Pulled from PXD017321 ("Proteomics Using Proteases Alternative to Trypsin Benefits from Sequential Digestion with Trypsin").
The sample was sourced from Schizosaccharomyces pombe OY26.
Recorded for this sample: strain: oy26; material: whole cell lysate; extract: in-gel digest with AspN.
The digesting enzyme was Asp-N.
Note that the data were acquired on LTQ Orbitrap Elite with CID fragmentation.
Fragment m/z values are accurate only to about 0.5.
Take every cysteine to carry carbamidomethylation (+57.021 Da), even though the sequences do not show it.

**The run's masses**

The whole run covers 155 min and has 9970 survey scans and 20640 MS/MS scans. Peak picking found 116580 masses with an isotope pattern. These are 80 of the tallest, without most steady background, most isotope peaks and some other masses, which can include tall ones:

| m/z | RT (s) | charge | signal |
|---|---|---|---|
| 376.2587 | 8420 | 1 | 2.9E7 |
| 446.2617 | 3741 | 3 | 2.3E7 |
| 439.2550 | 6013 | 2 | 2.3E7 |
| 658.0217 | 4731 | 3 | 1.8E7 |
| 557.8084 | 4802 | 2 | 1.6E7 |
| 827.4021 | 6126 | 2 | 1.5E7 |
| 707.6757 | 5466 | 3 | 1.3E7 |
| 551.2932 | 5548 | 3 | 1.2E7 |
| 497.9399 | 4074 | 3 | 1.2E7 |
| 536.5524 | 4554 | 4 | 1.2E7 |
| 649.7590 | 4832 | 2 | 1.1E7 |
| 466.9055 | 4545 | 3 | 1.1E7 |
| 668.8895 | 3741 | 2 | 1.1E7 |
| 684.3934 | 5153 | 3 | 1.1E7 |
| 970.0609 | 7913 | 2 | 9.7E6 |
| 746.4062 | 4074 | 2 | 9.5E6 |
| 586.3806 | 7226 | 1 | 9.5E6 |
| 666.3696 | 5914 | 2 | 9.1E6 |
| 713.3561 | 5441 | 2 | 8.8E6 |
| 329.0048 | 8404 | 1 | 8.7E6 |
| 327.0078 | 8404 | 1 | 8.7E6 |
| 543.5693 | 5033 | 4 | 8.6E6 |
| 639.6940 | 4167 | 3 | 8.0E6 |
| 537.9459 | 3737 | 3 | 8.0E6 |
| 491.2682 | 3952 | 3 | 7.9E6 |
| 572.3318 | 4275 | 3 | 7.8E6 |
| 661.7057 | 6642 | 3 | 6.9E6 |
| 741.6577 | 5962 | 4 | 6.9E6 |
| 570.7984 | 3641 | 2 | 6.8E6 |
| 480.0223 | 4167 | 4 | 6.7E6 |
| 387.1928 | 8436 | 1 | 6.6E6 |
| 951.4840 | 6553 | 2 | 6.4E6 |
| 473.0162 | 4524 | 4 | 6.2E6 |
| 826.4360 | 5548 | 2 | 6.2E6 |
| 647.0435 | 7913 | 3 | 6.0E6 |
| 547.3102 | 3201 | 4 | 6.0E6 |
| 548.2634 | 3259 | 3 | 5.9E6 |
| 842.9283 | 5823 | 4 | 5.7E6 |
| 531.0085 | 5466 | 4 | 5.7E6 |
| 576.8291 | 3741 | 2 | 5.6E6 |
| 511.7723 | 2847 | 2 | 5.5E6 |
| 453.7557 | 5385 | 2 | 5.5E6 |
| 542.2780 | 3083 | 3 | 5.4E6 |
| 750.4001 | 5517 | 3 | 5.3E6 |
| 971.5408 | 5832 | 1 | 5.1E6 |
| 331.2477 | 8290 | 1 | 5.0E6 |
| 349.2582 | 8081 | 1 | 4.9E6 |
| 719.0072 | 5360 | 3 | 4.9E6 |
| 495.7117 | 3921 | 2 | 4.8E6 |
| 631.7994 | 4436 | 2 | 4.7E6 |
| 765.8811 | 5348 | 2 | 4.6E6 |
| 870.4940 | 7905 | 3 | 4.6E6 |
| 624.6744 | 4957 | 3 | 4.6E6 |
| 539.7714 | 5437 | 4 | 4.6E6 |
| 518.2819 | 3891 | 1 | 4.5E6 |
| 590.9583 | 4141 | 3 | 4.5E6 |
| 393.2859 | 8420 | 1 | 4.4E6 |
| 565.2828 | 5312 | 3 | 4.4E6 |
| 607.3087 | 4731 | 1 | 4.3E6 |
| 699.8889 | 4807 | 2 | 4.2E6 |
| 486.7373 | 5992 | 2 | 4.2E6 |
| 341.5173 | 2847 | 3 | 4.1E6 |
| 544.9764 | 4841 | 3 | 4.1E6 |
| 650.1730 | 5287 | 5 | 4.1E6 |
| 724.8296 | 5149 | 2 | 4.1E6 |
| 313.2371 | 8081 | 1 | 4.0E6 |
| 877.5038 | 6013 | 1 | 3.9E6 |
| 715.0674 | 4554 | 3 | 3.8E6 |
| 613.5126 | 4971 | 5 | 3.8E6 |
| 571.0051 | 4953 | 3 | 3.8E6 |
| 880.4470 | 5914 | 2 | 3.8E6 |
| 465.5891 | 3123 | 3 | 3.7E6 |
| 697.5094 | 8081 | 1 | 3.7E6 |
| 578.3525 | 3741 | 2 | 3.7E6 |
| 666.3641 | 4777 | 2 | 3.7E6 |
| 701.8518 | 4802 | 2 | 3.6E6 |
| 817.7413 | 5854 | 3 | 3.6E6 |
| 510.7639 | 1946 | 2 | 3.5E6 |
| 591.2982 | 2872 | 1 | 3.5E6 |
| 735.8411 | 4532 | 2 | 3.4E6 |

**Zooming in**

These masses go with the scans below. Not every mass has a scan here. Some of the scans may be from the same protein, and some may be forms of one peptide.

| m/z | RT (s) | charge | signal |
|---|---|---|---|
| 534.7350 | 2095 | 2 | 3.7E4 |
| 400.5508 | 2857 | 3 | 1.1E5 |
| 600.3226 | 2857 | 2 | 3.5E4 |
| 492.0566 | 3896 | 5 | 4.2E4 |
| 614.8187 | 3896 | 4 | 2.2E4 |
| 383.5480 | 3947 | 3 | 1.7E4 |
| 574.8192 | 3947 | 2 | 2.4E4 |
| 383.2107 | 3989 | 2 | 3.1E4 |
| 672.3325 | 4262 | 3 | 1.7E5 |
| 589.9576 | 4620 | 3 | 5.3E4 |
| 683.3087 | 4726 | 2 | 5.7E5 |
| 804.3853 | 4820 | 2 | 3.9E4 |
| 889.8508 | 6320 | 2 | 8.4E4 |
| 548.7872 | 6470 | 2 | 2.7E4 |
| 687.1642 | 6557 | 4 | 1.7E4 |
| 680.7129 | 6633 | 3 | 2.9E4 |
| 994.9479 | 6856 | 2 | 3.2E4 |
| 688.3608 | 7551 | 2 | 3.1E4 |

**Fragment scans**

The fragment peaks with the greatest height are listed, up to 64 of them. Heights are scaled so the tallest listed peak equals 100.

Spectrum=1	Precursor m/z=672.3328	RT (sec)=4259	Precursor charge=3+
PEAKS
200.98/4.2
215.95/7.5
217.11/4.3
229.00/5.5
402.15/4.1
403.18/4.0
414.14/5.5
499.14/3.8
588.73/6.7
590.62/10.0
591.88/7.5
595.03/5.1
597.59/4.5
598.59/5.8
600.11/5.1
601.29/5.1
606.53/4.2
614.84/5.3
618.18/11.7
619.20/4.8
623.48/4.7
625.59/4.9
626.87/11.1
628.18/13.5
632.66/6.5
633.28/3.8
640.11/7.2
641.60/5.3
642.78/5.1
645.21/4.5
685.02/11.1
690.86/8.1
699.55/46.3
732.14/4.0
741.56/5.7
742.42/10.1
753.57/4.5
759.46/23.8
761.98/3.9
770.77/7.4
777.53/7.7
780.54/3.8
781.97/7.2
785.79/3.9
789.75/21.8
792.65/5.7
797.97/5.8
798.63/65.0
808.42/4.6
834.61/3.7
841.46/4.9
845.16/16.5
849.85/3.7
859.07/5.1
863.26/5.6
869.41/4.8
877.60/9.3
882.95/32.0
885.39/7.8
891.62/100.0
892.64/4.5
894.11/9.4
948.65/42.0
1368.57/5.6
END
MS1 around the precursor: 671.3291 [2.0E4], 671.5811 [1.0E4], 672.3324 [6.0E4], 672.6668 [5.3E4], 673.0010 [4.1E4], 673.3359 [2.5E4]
Interpreted peaks: 618.18: y5 | 894.11: y16^2 | 229.00: b2 | 414.14: b4 | 699.55: b13^2 | 798.63: b15^2 | 891.62: b16^2 | 948.65: b17^2 | 402.15: y3-H2O | 628.18: y17-H2O^3 | 626.87: b17-H2O^3 | 789.75: b15-H2O^2 or b15-NH3^2 | 619.20: y5 13C
Rank 1: DLANPKTGIDRDTPTWNT
Confidence: 0.90
Lower-ranked matches: none
Source protein: 1,3-beta-glucanosyltransferase gas2 (gas2, Q9USU5)

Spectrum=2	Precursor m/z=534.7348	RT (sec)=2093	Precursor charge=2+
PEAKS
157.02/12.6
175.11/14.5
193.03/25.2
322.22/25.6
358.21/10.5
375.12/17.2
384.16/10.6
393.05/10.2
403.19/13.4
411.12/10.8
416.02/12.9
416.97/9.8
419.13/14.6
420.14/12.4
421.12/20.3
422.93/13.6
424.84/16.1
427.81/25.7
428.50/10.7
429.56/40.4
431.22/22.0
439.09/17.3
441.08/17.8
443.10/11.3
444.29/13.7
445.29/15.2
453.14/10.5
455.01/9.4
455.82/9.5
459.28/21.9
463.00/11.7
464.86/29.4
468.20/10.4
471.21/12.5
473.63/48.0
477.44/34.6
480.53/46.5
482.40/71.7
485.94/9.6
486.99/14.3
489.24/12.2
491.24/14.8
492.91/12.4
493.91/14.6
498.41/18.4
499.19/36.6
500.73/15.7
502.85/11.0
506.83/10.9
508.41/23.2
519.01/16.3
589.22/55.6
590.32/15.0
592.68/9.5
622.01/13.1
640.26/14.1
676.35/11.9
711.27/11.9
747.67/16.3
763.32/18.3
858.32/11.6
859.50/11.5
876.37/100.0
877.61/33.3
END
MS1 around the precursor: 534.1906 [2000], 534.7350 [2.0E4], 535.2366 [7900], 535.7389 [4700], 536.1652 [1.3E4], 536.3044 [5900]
Interpreted peaks: 193.03: y2 | 393.05: y4 | 640.26: y6 | 711.27: y7 | 477.44: y9^2 | 358.21: b3 | 589.22: b5 | 676.35: b6 | 763.32: b7 | 876.37: b8 | 482.40: b9^2 | 175.11: y2-H2O | 590.32: b5 13C
Rank 1: DNKACSSISS
Confidence: 0.99
Lower-ranked matches: none
Source protein: 1,3-beta-glucanosyltransferase gas2 (gas2, Q9USU5)

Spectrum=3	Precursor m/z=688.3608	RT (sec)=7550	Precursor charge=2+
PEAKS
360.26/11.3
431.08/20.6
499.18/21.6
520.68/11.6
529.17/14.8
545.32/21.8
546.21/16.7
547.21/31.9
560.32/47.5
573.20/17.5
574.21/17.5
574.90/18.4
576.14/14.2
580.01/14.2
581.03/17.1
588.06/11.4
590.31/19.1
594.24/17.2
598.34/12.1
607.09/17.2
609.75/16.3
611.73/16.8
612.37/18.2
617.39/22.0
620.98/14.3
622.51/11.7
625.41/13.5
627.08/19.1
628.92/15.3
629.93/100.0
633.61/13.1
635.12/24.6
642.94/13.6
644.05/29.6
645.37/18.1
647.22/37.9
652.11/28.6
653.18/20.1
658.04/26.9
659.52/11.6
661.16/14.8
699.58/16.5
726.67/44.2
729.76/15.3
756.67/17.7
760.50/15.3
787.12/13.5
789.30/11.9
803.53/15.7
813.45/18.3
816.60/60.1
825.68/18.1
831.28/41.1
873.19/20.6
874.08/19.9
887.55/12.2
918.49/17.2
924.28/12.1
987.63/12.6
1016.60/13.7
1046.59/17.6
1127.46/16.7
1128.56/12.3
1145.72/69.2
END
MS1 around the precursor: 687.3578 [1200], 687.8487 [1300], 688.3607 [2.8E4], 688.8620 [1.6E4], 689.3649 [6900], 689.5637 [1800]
Interpreted peaks: 545.32: y5 | 816.60: y8 | 1016.60: y10 | 360.26: b3 | 431.08: b4 | 560.32: b5 | 647.22: b6 | 760.50: b7 | 831.28: b8 | 918.49: b9 | 1046.59: b10 | 1145.72: b11 | 813.45: b8-H2O | 1127.46: b11-H2O
Rank 1: DMIAESLASQVLV
Confidence: 0.99
Lower-ranked matches: none
Source protein: Pumilio homology domain family member 6 (puf6, Q9UU76)

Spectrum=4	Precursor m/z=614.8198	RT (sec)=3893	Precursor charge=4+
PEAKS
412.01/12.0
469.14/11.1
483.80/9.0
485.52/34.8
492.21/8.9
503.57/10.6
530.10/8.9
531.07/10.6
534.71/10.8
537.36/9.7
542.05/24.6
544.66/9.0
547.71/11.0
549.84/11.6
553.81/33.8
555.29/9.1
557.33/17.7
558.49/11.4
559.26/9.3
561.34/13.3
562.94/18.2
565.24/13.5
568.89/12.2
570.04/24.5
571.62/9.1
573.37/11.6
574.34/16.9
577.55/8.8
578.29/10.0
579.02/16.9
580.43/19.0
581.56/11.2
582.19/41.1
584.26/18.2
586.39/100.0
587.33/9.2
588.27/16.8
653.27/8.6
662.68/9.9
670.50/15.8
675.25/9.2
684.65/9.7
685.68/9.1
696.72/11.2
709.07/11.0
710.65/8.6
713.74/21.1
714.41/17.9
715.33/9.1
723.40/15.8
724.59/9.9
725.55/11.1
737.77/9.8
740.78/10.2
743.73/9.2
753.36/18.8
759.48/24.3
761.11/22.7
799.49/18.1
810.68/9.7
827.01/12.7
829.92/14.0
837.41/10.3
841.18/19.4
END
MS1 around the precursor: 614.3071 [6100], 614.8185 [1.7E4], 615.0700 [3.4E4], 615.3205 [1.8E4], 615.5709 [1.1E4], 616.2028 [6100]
Interpreted peaks: 586.39: y4 | 723.40: y5 | 837.41: y6 | 761.11: y12^2 | 557.33: b5 | 670.50: b6 | 799.49: b7 | 582.19: b10^2 | 810.68: b14^2 | 587.33: y4 13C
Rank 1: DARTIIEHARVQTQNHRFTY
Confidence: 0.99
Lower-ranked matches: none
Source protein: Probable proteasome subunit alpha type-5 (pup2, Q9UT97)

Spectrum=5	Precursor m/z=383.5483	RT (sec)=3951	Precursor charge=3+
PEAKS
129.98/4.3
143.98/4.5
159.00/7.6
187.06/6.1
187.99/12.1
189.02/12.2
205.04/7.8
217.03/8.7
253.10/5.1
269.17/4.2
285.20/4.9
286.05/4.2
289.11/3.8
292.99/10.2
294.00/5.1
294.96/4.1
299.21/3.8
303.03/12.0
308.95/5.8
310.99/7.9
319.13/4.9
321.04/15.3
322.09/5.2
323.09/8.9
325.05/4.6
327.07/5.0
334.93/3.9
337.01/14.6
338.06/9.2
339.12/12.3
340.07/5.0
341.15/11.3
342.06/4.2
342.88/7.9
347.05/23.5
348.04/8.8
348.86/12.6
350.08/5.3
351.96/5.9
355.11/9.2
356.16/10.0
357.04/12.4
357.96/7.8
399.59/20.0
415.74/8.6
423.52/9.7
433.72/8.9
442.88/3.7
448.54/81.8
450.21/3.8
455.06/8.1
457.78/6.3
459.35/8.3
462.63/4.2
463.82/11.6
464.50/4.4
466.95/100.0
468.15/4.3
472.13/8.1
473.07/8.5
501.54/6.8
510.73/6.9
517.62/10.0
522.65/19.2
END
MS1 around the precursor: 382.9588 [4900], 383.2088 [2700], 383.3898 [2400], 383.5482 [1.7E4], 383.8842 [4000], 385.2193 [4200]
Interpreted peaks: 205.04: y1 | 303.03: y5^2 | 423.52: y7^2 | 466.95: y8^2 | 517.62: y9^2 | 217.03: b2 | 473.07: b9^2 | 189.02: a2 | 159.00: imm. W
Rank 1: DTSLKAKSLW
Confidence: 0.99
Lower-ranked matches: none
Source protein: Pumilio homology domain family member 6 (puf6, Q9UU76)

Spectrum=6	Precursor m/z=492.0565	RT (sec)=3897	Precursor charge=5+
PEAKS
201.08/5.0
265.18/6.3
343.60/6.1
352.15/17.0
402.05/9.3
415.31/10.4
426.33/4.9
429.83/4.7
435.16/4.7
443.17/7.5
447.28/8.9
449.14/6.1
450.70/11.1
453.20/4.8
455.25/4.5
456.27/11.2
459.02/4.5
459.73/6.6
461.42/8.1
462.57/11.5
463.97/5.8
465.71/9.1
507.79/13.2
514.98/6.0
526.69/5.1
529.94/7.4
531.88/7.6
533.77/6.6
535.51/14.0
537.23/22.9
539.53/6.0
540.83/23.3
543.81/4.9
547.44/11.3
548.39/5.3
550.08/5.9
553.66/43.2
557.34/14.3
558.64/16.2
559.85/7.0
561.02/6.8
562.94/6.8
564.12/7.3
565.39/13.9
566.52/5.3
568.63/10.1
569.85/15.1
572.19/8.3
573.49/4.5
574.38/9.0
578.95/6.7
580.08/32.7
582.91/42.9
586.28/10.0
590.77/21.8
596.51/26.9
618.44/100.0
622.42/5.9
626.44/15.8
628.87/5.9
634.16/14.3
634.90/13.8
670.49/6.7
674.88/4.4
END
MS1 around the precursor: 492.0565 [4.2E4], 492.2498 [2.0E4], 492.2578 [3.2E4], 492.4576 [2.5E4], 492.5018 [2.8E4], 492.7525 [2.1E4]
The same neutral mass as scan 4, in a different charge state and at about the same time. Shared peaks include that scan's b5, b6 and y4.
Interpreted peaks: 586.28: y4 | 507.79: y12^3 | 553.66: y13^3 | 596.51: y14^3 | 634.16: y15^3 | 557.34: b5 | 670.49: b6 | 540.83: b14^3
Rank 1: DARTIIEHARVQTQNHRFTY
Confidence: 0.99
Lower-ranked matches: none
Source protein: Probable proteasome subunit alpha type-5 (pup2, Q9UT97)

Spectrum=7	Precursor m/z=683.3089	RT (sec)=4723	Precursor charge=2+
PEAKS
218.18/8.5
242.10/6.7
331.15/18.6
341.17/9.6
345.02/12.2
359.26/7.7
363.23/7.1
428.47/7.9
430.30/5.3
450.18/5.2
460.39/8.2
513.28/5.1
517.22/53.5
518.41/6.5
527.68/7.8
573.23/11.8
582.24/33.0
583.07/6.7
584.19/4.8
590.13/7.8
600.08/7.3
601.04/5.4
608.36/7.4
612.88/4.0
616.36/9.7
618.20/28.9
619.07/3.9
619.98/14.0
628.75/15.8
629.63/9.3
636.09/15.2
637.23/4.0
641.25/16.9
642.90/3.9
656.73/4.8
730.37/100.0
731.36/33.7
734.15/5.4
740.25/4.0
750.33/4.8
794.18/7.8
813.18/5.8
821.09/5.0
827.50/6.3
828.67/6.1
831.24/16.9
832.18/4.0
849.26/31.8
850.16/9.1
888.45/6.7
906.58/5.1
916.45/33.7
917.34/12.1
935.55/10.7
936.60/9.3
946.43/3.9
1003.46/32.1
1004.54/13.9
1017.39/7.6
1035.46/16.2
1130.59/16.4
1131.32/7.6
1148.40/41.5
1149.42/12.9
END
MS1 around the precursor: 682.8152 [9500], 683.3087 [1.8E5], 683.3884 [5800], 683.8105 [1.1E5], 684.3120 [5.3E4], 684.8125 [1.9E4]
Interpreted peaks: 218.18: y2 | 331.15: y3 | 460.39: y4 | 517.22: y5 | 616.36: y6 | 730.37: y8 | 916.45: y9 | 1003.46: y10 | 582.24: y11^2 | 636.09: b5 | 750.33: b7 | 849.26: b8 | 1035.46: b10 | 1148.40: b11 | 573.23: y11-H2O^2 | 345.02: b3-H2O | 618.20: b5-H2O | 831.24: b8-H2O | 1017.39: b10-H2O | 518.41: y5 13C | 619.07: b5-H2O 13C | 637.23: b5 13C | 731.36: y8 13C | 832.18: b8-H2O 13C | 850.16: b8 13C | 917.34: y9 13C | 1004.54: y10 13C | 1149.42: b11 13C
Rank 1: DSCSWGGVGELKA
Confidence: 0.99
Lower-ranked matches: none
Source protein: 1,3-beta-glucanosyltransferase gas2 (gas2, Q9USU5)

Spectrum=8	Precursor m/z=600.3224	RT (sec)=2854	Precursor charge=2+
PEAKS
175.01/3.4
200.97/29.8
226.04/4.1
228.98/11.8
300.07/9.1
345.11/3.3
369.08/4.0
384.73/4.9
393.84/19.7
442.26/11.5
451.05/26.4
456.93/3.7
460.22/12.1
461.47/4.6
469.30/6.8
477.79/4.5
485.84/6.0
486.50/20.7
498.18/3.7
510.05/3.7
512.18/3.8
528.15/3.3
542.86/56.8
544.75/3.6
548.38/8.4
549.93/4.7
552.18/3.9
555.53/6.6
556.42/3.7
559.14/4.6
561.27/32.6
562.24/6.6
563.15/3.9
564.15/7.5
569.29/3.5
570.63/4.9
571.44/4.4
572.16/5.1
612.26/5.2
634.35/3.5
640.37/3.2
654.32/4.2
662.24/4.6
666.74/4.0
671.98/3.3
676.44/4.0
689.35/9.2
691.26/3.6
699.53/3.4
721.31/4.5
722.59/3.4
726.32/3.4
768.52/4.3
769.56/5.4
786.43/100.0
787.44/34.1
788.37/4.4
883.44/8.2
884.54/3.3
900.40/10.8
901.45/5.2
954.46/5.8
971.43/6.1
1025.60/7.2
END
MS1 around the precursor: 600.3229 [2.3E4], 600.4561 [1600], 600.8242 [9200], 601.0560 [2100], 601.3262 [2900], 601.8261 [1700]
Interpreted peaks: 175.01: y1 | 460.22: y4 | 561.27: y5 | 689.35: y6 | 786.43: y7 | 393.84: y7^2 | 900.40: y8 | 451.05: y8^2 | 971.43: y9 | 486.50: y9^2 | 542.86: y10^2 | 228.98: b2 | 300.07: b3 | 1025.60: b10 | 883.44: y8-NH3 | 954.46: y9-NH3 | 200.97: a2 | 562.24: y5 13C | 787.44: y7 13C | 884.54: y8-NH3 13C | 901.45: y8 13C
Rank 1: DLANPKTGIDR
Confidence: 0.99
Lower-ranked matches: none
Source protein: 1,3-beta-glucanosyltransferase gas2 (gas2, Q9USU5)

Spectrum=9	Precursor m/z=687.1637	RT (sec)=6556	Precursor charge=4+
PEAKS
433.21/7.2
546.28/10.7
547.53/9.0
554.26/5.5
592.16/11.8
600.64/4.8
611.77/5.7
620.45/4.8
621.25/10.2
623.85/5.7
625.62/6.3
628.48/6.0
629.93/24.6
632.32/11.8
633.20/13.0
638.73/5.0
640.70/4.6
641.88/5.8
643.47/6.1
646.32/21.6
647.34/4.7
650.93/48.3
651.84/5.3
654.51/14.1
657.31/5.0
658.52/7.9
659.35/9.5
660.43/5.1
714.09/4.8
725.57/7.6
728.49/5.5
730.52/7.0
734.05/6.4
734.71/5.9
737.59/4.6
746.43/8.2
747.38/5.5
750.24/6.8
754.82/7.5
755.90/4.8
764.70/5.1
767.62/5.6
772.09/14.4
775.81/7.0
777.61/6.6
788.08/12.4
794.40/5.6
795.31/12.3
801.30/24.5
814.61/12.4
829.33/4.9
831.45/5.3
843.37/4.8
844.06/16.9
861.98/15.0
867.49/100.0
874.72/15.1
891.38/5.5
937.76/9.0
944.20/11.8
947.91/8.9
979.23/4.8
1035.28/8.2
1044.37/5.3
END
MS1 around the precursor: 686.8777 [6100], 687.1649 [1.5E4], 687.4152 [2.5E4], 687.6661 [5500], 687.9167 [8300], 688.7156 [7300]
Interpreted peaks: 433.21: y5 | 546.28: y6 | 659.35: y7 | 746.43: y8 | 620.45: y13^2 | 947.91: y19^2 | 547.53: b9^2 | 944.20: b17^2 | 629.93: b17^3 | 772.09: b21^3 | 867.49: b24^3 | 874.72: y18-H2O^2 | 1035.28: b19-H2O^2 | 592.16: b16^3 or y12^2 | 660.43: y7 13C
Rank 1: DPIVRRNELKATIGPLLISLISKAAG
Confidence: 0.99
Lower-ranked matches: none
Source protein: Pumilio homology domain family member 6 (puf6, Q9UU76)

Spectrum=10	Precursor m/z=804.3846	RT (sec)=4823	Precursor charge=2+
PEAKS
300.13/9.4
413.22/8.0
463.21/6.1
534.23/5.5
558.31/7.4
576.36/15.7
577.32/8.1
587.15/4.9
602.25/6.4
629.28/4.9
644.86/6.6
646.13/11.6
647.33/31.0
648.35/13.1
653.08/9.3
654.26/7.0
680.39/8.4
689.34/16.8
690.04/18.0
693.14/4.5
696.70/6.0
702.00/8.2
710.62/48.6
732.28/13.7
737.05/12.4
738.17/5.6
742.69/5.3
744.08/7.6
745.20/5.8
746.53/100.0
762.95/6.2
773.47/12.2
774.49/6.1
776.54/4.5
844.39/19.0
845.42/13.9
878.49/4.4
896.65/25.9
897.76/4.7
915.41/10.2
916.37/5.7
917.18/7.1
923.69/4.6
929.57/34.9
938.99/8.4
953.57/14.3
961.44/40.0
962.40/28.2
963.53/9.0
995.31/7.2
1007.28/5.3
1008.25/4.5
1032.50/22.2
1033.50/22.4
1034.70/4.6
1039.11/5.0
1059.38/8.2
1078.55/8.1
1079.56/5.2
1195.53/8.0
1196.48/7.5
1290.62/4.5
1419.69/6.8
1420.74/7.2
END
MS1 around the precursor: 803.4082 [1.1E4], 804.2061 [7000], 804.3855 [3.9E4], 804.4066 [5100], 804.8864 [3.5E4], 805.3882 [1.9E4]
Interpreted peaks: 961.44: y8 | 1032.50: y9 | 1195.53: y10 | 300.13: b3 | 413.22: b4 | 576.36: b5 | 647.33: b6 | 1033.50: b9 | 1419.69: b12 | 710.62: b12^2 | 629.28: b6-H2O | 648.35: b6 13C | 962.40: y8 13C | 1196.48: y10 13C | 1420.74: b12 13C
Rank 1: DALLYAPCEKEEAV
Confidence: 0.99
Lower-ranked matches: none
Source protein: Pumilio homology domain family member 6 (puf6, Q9UU76)

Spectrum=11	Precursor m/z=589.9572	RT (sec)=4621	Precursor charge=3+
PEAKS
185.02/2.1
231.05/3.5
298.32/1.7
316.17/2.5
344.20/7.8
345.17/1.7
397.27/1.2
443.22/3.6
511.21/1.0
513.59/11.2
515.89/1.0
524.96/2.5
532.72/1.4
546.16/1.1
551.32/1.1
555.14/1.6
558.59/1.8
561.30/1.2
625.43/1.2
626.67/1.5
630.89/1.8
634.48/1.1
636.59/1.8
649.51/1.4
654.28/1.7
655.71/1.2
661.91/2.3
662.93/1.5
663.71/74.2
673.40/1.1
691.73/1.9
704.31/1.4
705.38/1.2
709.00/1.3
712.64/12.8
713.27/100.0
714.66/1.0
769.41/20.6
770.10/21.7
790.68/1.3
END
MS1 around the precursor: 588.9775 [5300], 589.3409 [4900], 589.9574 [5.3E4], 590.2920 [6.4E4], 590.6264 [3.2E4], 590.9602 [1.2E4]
Interpreted peaks: no ion series assigned
Rank 1: no confident match

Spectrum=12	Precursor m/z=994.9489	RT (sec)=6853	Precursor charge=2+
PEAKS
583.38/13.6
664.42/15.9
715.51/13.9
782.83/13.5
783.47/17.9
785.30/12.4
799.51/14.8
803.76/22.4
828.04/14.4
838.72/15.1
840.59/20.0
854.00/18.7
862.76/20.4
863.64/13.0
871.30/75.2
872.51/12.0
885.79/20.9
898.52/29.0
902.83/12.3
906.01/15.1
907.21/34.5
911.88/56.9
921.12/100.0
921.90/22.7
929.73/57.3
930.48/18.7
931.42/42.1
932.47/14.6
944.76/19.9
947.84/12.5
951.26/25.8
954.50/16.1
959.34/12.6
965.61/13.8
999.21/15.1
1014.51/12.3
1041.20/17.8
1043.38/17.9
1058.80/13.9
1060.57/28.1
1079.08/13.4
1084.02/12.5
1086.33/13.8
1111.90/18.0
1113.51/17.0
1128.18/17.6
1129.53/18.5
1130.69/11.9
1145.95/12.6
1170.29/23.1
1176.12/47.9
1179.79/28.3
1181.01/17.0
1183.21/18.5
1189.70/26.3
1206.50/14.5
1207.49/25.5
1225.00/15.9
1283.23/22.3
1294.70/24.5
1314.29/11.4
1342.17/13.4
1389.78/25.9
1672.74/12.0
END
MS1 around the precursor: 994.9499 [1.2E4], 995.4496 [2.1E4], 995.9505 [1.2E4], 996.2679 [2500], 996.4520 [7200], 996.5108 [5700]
Interpreted peaks: 783.47: y7 | 930.48: y8 | 715.51: b6 | 931.42: b8 | 1206.50: b10 | 583.38: b5-H2O | 932.47: b8 13C
Rank 1: DTPTWNTDQFSSYQSVI
Confidence: 0.40
Lower-ranked matches: none
Source protein: 1,3-beta-glucanosyltransferase gas2 (gas2, Q9USU5), if the peptide is right

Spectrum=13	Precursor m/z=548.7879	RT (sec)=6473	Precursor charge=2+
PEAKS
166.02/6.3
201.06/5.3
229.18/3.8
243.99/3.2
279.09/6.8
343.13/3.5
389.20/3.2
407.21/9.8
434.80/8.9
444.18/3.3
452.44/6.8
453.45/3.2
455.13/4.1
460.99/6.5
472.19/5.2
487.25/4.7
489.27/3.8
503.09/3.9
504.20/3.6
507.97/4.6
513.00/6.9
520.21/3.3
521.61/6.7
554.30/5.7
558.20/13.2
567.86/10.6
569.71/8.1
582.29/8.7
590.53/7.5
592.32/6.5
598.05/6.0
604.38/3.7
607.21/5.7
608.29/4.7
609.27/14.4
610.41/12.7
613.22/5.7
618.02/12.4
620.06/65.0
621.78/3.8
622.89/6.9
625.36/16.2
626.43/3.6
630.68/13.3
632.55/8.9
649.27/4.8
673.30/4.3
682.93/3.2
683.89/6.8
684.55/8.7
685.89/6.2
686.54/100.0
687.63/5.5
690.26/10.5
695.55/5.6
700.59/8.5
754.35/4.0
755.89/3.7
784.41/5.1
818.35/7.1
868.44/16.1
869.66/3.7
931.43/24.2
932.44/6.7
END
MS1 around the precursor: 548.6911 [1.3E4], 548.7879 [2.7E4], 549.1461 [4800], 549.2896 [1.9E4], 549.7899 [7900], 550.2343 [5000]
Interpreted peaks: 166.02: y1 | 279.09: y2 | 407.21: y3 | 554.30: y4 | 625.36: y5 | 754.35: y6 | 868.44: y7 | 434.80: y7^2 | 229.18: b2 | 343.13: b3 | 472.19: b4 | 690.26: b6 | 818.35: b7 | 931.43: b8 | 389.20: y3-H2O | 455.13: b4-NH3 | 673.30: b6-NH3 | 201.06: a2 | 444.18: a4 | 626.43: y5 13C | 932.44: b8 13C
Rank 1: DINEAFKLF
Confidence: 0.99
Lower-ranked matches: none
Source protein: Cell division control protein 31 (cdc31, O74435)

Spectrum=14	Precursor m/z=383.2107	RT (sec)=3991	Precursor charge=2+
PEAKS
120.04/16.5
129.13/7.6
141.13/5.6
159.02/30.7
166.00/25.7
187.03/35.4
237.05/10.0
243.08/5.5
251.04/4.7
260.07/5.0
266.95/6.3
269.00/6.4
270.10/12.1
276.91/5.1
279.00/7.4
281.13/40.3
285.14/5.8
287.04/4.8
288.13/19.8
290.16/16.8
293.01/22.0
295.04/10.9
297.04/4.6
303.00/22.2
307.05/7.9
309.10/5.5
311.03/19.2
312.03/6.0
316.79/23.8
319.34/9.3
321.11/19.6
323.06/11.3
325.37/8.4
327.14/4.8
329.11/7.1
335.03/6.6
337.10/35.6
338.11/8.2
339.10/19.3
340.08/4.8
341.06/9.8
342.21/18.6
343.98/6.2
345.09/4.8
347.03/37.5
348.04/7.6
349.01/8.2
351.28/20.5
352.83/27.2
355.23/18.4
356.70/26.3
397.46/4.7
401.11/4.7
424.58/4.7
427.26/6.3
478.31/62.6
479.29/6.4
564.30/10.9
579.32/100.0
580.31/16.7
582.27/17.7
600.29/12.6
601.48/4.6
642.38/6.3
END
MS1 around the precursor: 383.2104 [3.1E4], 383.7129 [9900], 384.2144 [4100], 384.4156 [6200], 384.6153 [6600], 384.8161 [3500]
Interpreted peaks: 166.00: y1 | 237.05: y2 | 478.31: y4 | 579.32: y5 | 290.16: y5^2 | 187.03: b2 | 288.13: b3 | 401.11: b4 | 600.29: b6 | 270.10: b3-H2O | 582.27: b6-H2O | 159.02: a2 | 260.07: a3 | 120.04: imm. F | 479.29: y4 13C | 580.31: y5 13C | 601.48: b6 13C
Rank 1: DATLKAF
Confidence: 0.99
Lower-ranked matches: none
Source protein: Pumilio homology domain family member 6 (puf6, Q9UU76)

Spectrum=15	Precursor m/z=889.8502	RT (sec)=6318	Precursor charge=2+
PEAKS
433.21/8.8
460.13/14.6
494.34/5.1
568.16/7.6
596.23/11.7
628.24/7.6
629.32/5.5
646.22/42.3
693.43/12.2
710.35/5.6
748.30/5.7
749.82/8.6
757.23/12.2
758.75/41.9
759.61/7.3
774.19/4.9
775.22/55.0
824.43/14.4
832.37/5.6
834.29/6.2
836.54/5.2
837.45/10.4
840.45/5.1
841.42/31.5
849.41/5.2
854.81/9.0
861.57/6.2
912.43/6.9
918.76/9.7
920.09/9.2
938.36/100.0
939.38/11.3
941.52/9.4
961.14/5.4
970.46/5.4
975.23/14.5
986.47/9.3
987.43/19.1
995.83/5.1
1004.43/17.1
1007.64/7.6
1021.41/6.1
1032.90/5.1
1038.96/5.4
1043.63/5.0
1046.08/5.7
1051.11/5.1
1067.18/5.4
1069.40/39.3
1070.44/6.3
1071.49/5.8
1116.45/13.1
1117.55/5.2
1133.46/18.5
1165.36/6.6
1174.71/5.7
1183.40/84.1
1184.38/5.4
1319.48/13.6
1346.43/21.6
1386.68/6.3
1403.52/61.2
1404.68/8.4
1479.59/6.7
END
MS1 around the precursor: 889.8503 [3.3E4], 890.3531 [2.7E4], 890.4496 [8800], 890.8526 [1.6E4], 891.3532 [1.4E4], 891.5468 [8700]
Interpreted peaks: 460.13: y4 | 646.22: y5 | 775.22: y6 | 938.36: y7 | 1069.40: y8 | 1183.40: y9 | 1346.43: y10 | 1403.52: y11 | 758.75: y12^2 | 832.37: y13^2 | 433.21: b4 | 596.23: b5 | 710.35: b6 | 841.42: b7 | 1004.43: b8 | 1133.46: b9 | 1319.48: b10 | 1479.59: b11 | 837.45: b13^2 | 628.24: y5-H2O | 757.23: y6-H2O | 1165.36: y9-H2O | 749.82: y12-H2O^2 | 986.47: b8-H2O | 987.43: b8-NH3 | 1116.45: b9-NH3 | 568.16: a5 | 693.43: y11-H2O^2 or b6-NH3 | 939.38: y7 13C | 1070.44: y8 13C | 1117.55: b9-NH3 13C | 1184.38: y9 13C | 1404.68: y11 13C
Rank 1: DFLGYNMYEWCGHS
Confidence: 0.99
Lower-ranked matches: none
Source protein: 1,3-beta-glucanosyltransferase gas2 (gas2, Q9USU5)

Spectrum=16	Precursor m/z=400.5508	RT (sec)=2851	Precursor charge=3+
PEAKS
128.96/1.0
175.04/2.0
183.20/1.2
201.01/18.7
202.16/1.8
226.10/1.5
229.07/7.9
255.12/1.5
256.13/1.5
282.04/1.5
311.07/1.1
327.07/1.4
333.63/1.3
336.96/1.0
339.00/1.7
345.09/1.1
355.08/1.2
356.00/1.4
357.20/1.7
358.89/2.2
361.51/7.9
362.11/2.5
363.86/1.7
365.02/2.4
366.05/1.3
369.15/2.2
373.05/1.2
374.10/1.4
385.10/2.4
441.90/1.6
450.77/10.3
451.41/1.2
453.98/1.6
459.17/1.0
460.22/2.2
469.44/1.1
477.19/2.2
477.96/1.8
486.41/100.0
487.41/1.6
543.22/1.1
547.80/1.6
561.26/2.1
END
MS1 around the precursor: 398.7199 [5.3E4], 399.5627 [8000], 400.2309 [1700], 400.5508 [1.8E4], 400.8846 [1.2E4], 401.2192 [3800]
Same neutral mass as scan 8, in a different charge state and at about the same time. The peaks in common include scan 8's b2, y1, y4, y5, y8^2 and y9^2.
Interpreted peaks: 175.04: y1 | 460.22: y4 | 561.26: y5 | 450.77: y8^2 | 486.41: y9^2 | 229.07: b2 | 477.19: y9-H2O^2 | 201.01: a2
Rank 1: DLANPKTGIDR
Confidence: 0.99
Lower-ranked matches: none
Source protein: 1,3-beta-glucanosyltransferase gas2 (gas2, Q9USU5)

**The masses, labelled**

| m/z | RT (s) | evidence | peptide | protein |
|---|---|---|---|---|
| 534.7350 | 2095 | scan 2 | DNKACSSISS | gas2 |
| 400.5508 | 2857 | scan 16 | DLANPKTGIDR | gas2 |
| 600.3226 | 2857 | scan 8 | DLANPKTGIDR | gas2 |
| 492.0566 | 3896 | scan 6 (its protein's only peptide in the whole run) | DARTIIEHARVQTQNHRFTY | pup2 (rests on one peptide) |
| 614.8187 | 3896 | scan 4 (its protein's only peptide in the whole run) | DARTIIEHARVQTQNHRFTY | pup2 (rests on one peptide) |
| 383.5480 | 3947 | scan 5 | DTSLKAKSLW | puf6 |
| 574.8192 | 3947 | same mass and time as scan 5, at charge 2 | DTSLKAKSLW | puf6 |
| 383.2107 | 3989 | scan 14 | DATLKAF | puf6 |
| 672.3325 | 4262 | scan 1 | DLANPKTGIDRDTPTWNT | gas2 |
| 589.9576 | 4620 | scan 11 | unknown | - |
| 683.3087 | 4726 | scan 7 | DSCSWGGVGELKA | gas2 |
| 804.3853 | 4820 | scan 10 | DALLYAPCEKEEAV | puf6 |
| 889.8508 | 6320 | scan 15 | DFLGYNMYEWCGHS | gas2 |
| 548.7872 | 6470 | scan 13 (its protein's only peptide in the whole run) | DINEAFKLF | cdc31 (rests on one peptide) |
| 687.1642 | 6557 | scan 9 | DPIVRRNELKATIGPLLISLISKAAG | puf6 |
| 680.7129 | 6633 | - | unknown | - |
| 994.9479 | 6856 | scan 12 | DTPTWNTDQFSSYQSVI (only a guess) | gas2, if the peptide is right |
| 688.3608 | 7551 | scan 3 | DMIAESLASQVLV | puf6 |

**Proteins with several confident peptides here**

- Scans 1, 2, 7, 8, 15 and 16: 5 peptides of 1,3-beta-glucanosyltransferase gas2 (gas2, Q9USU5). These scans cover residues 112-129, 225-238, 405-414 and 447-459 of its 459 residues. Scan 12 may belong here too.
- Scans 3, 5, 9, 10 and 14: 5 peptides of Pumilio homology domain family member 6 (puf6, Q9UU76). These scans cover residues 128-137 and 473-532 of its 642 residues.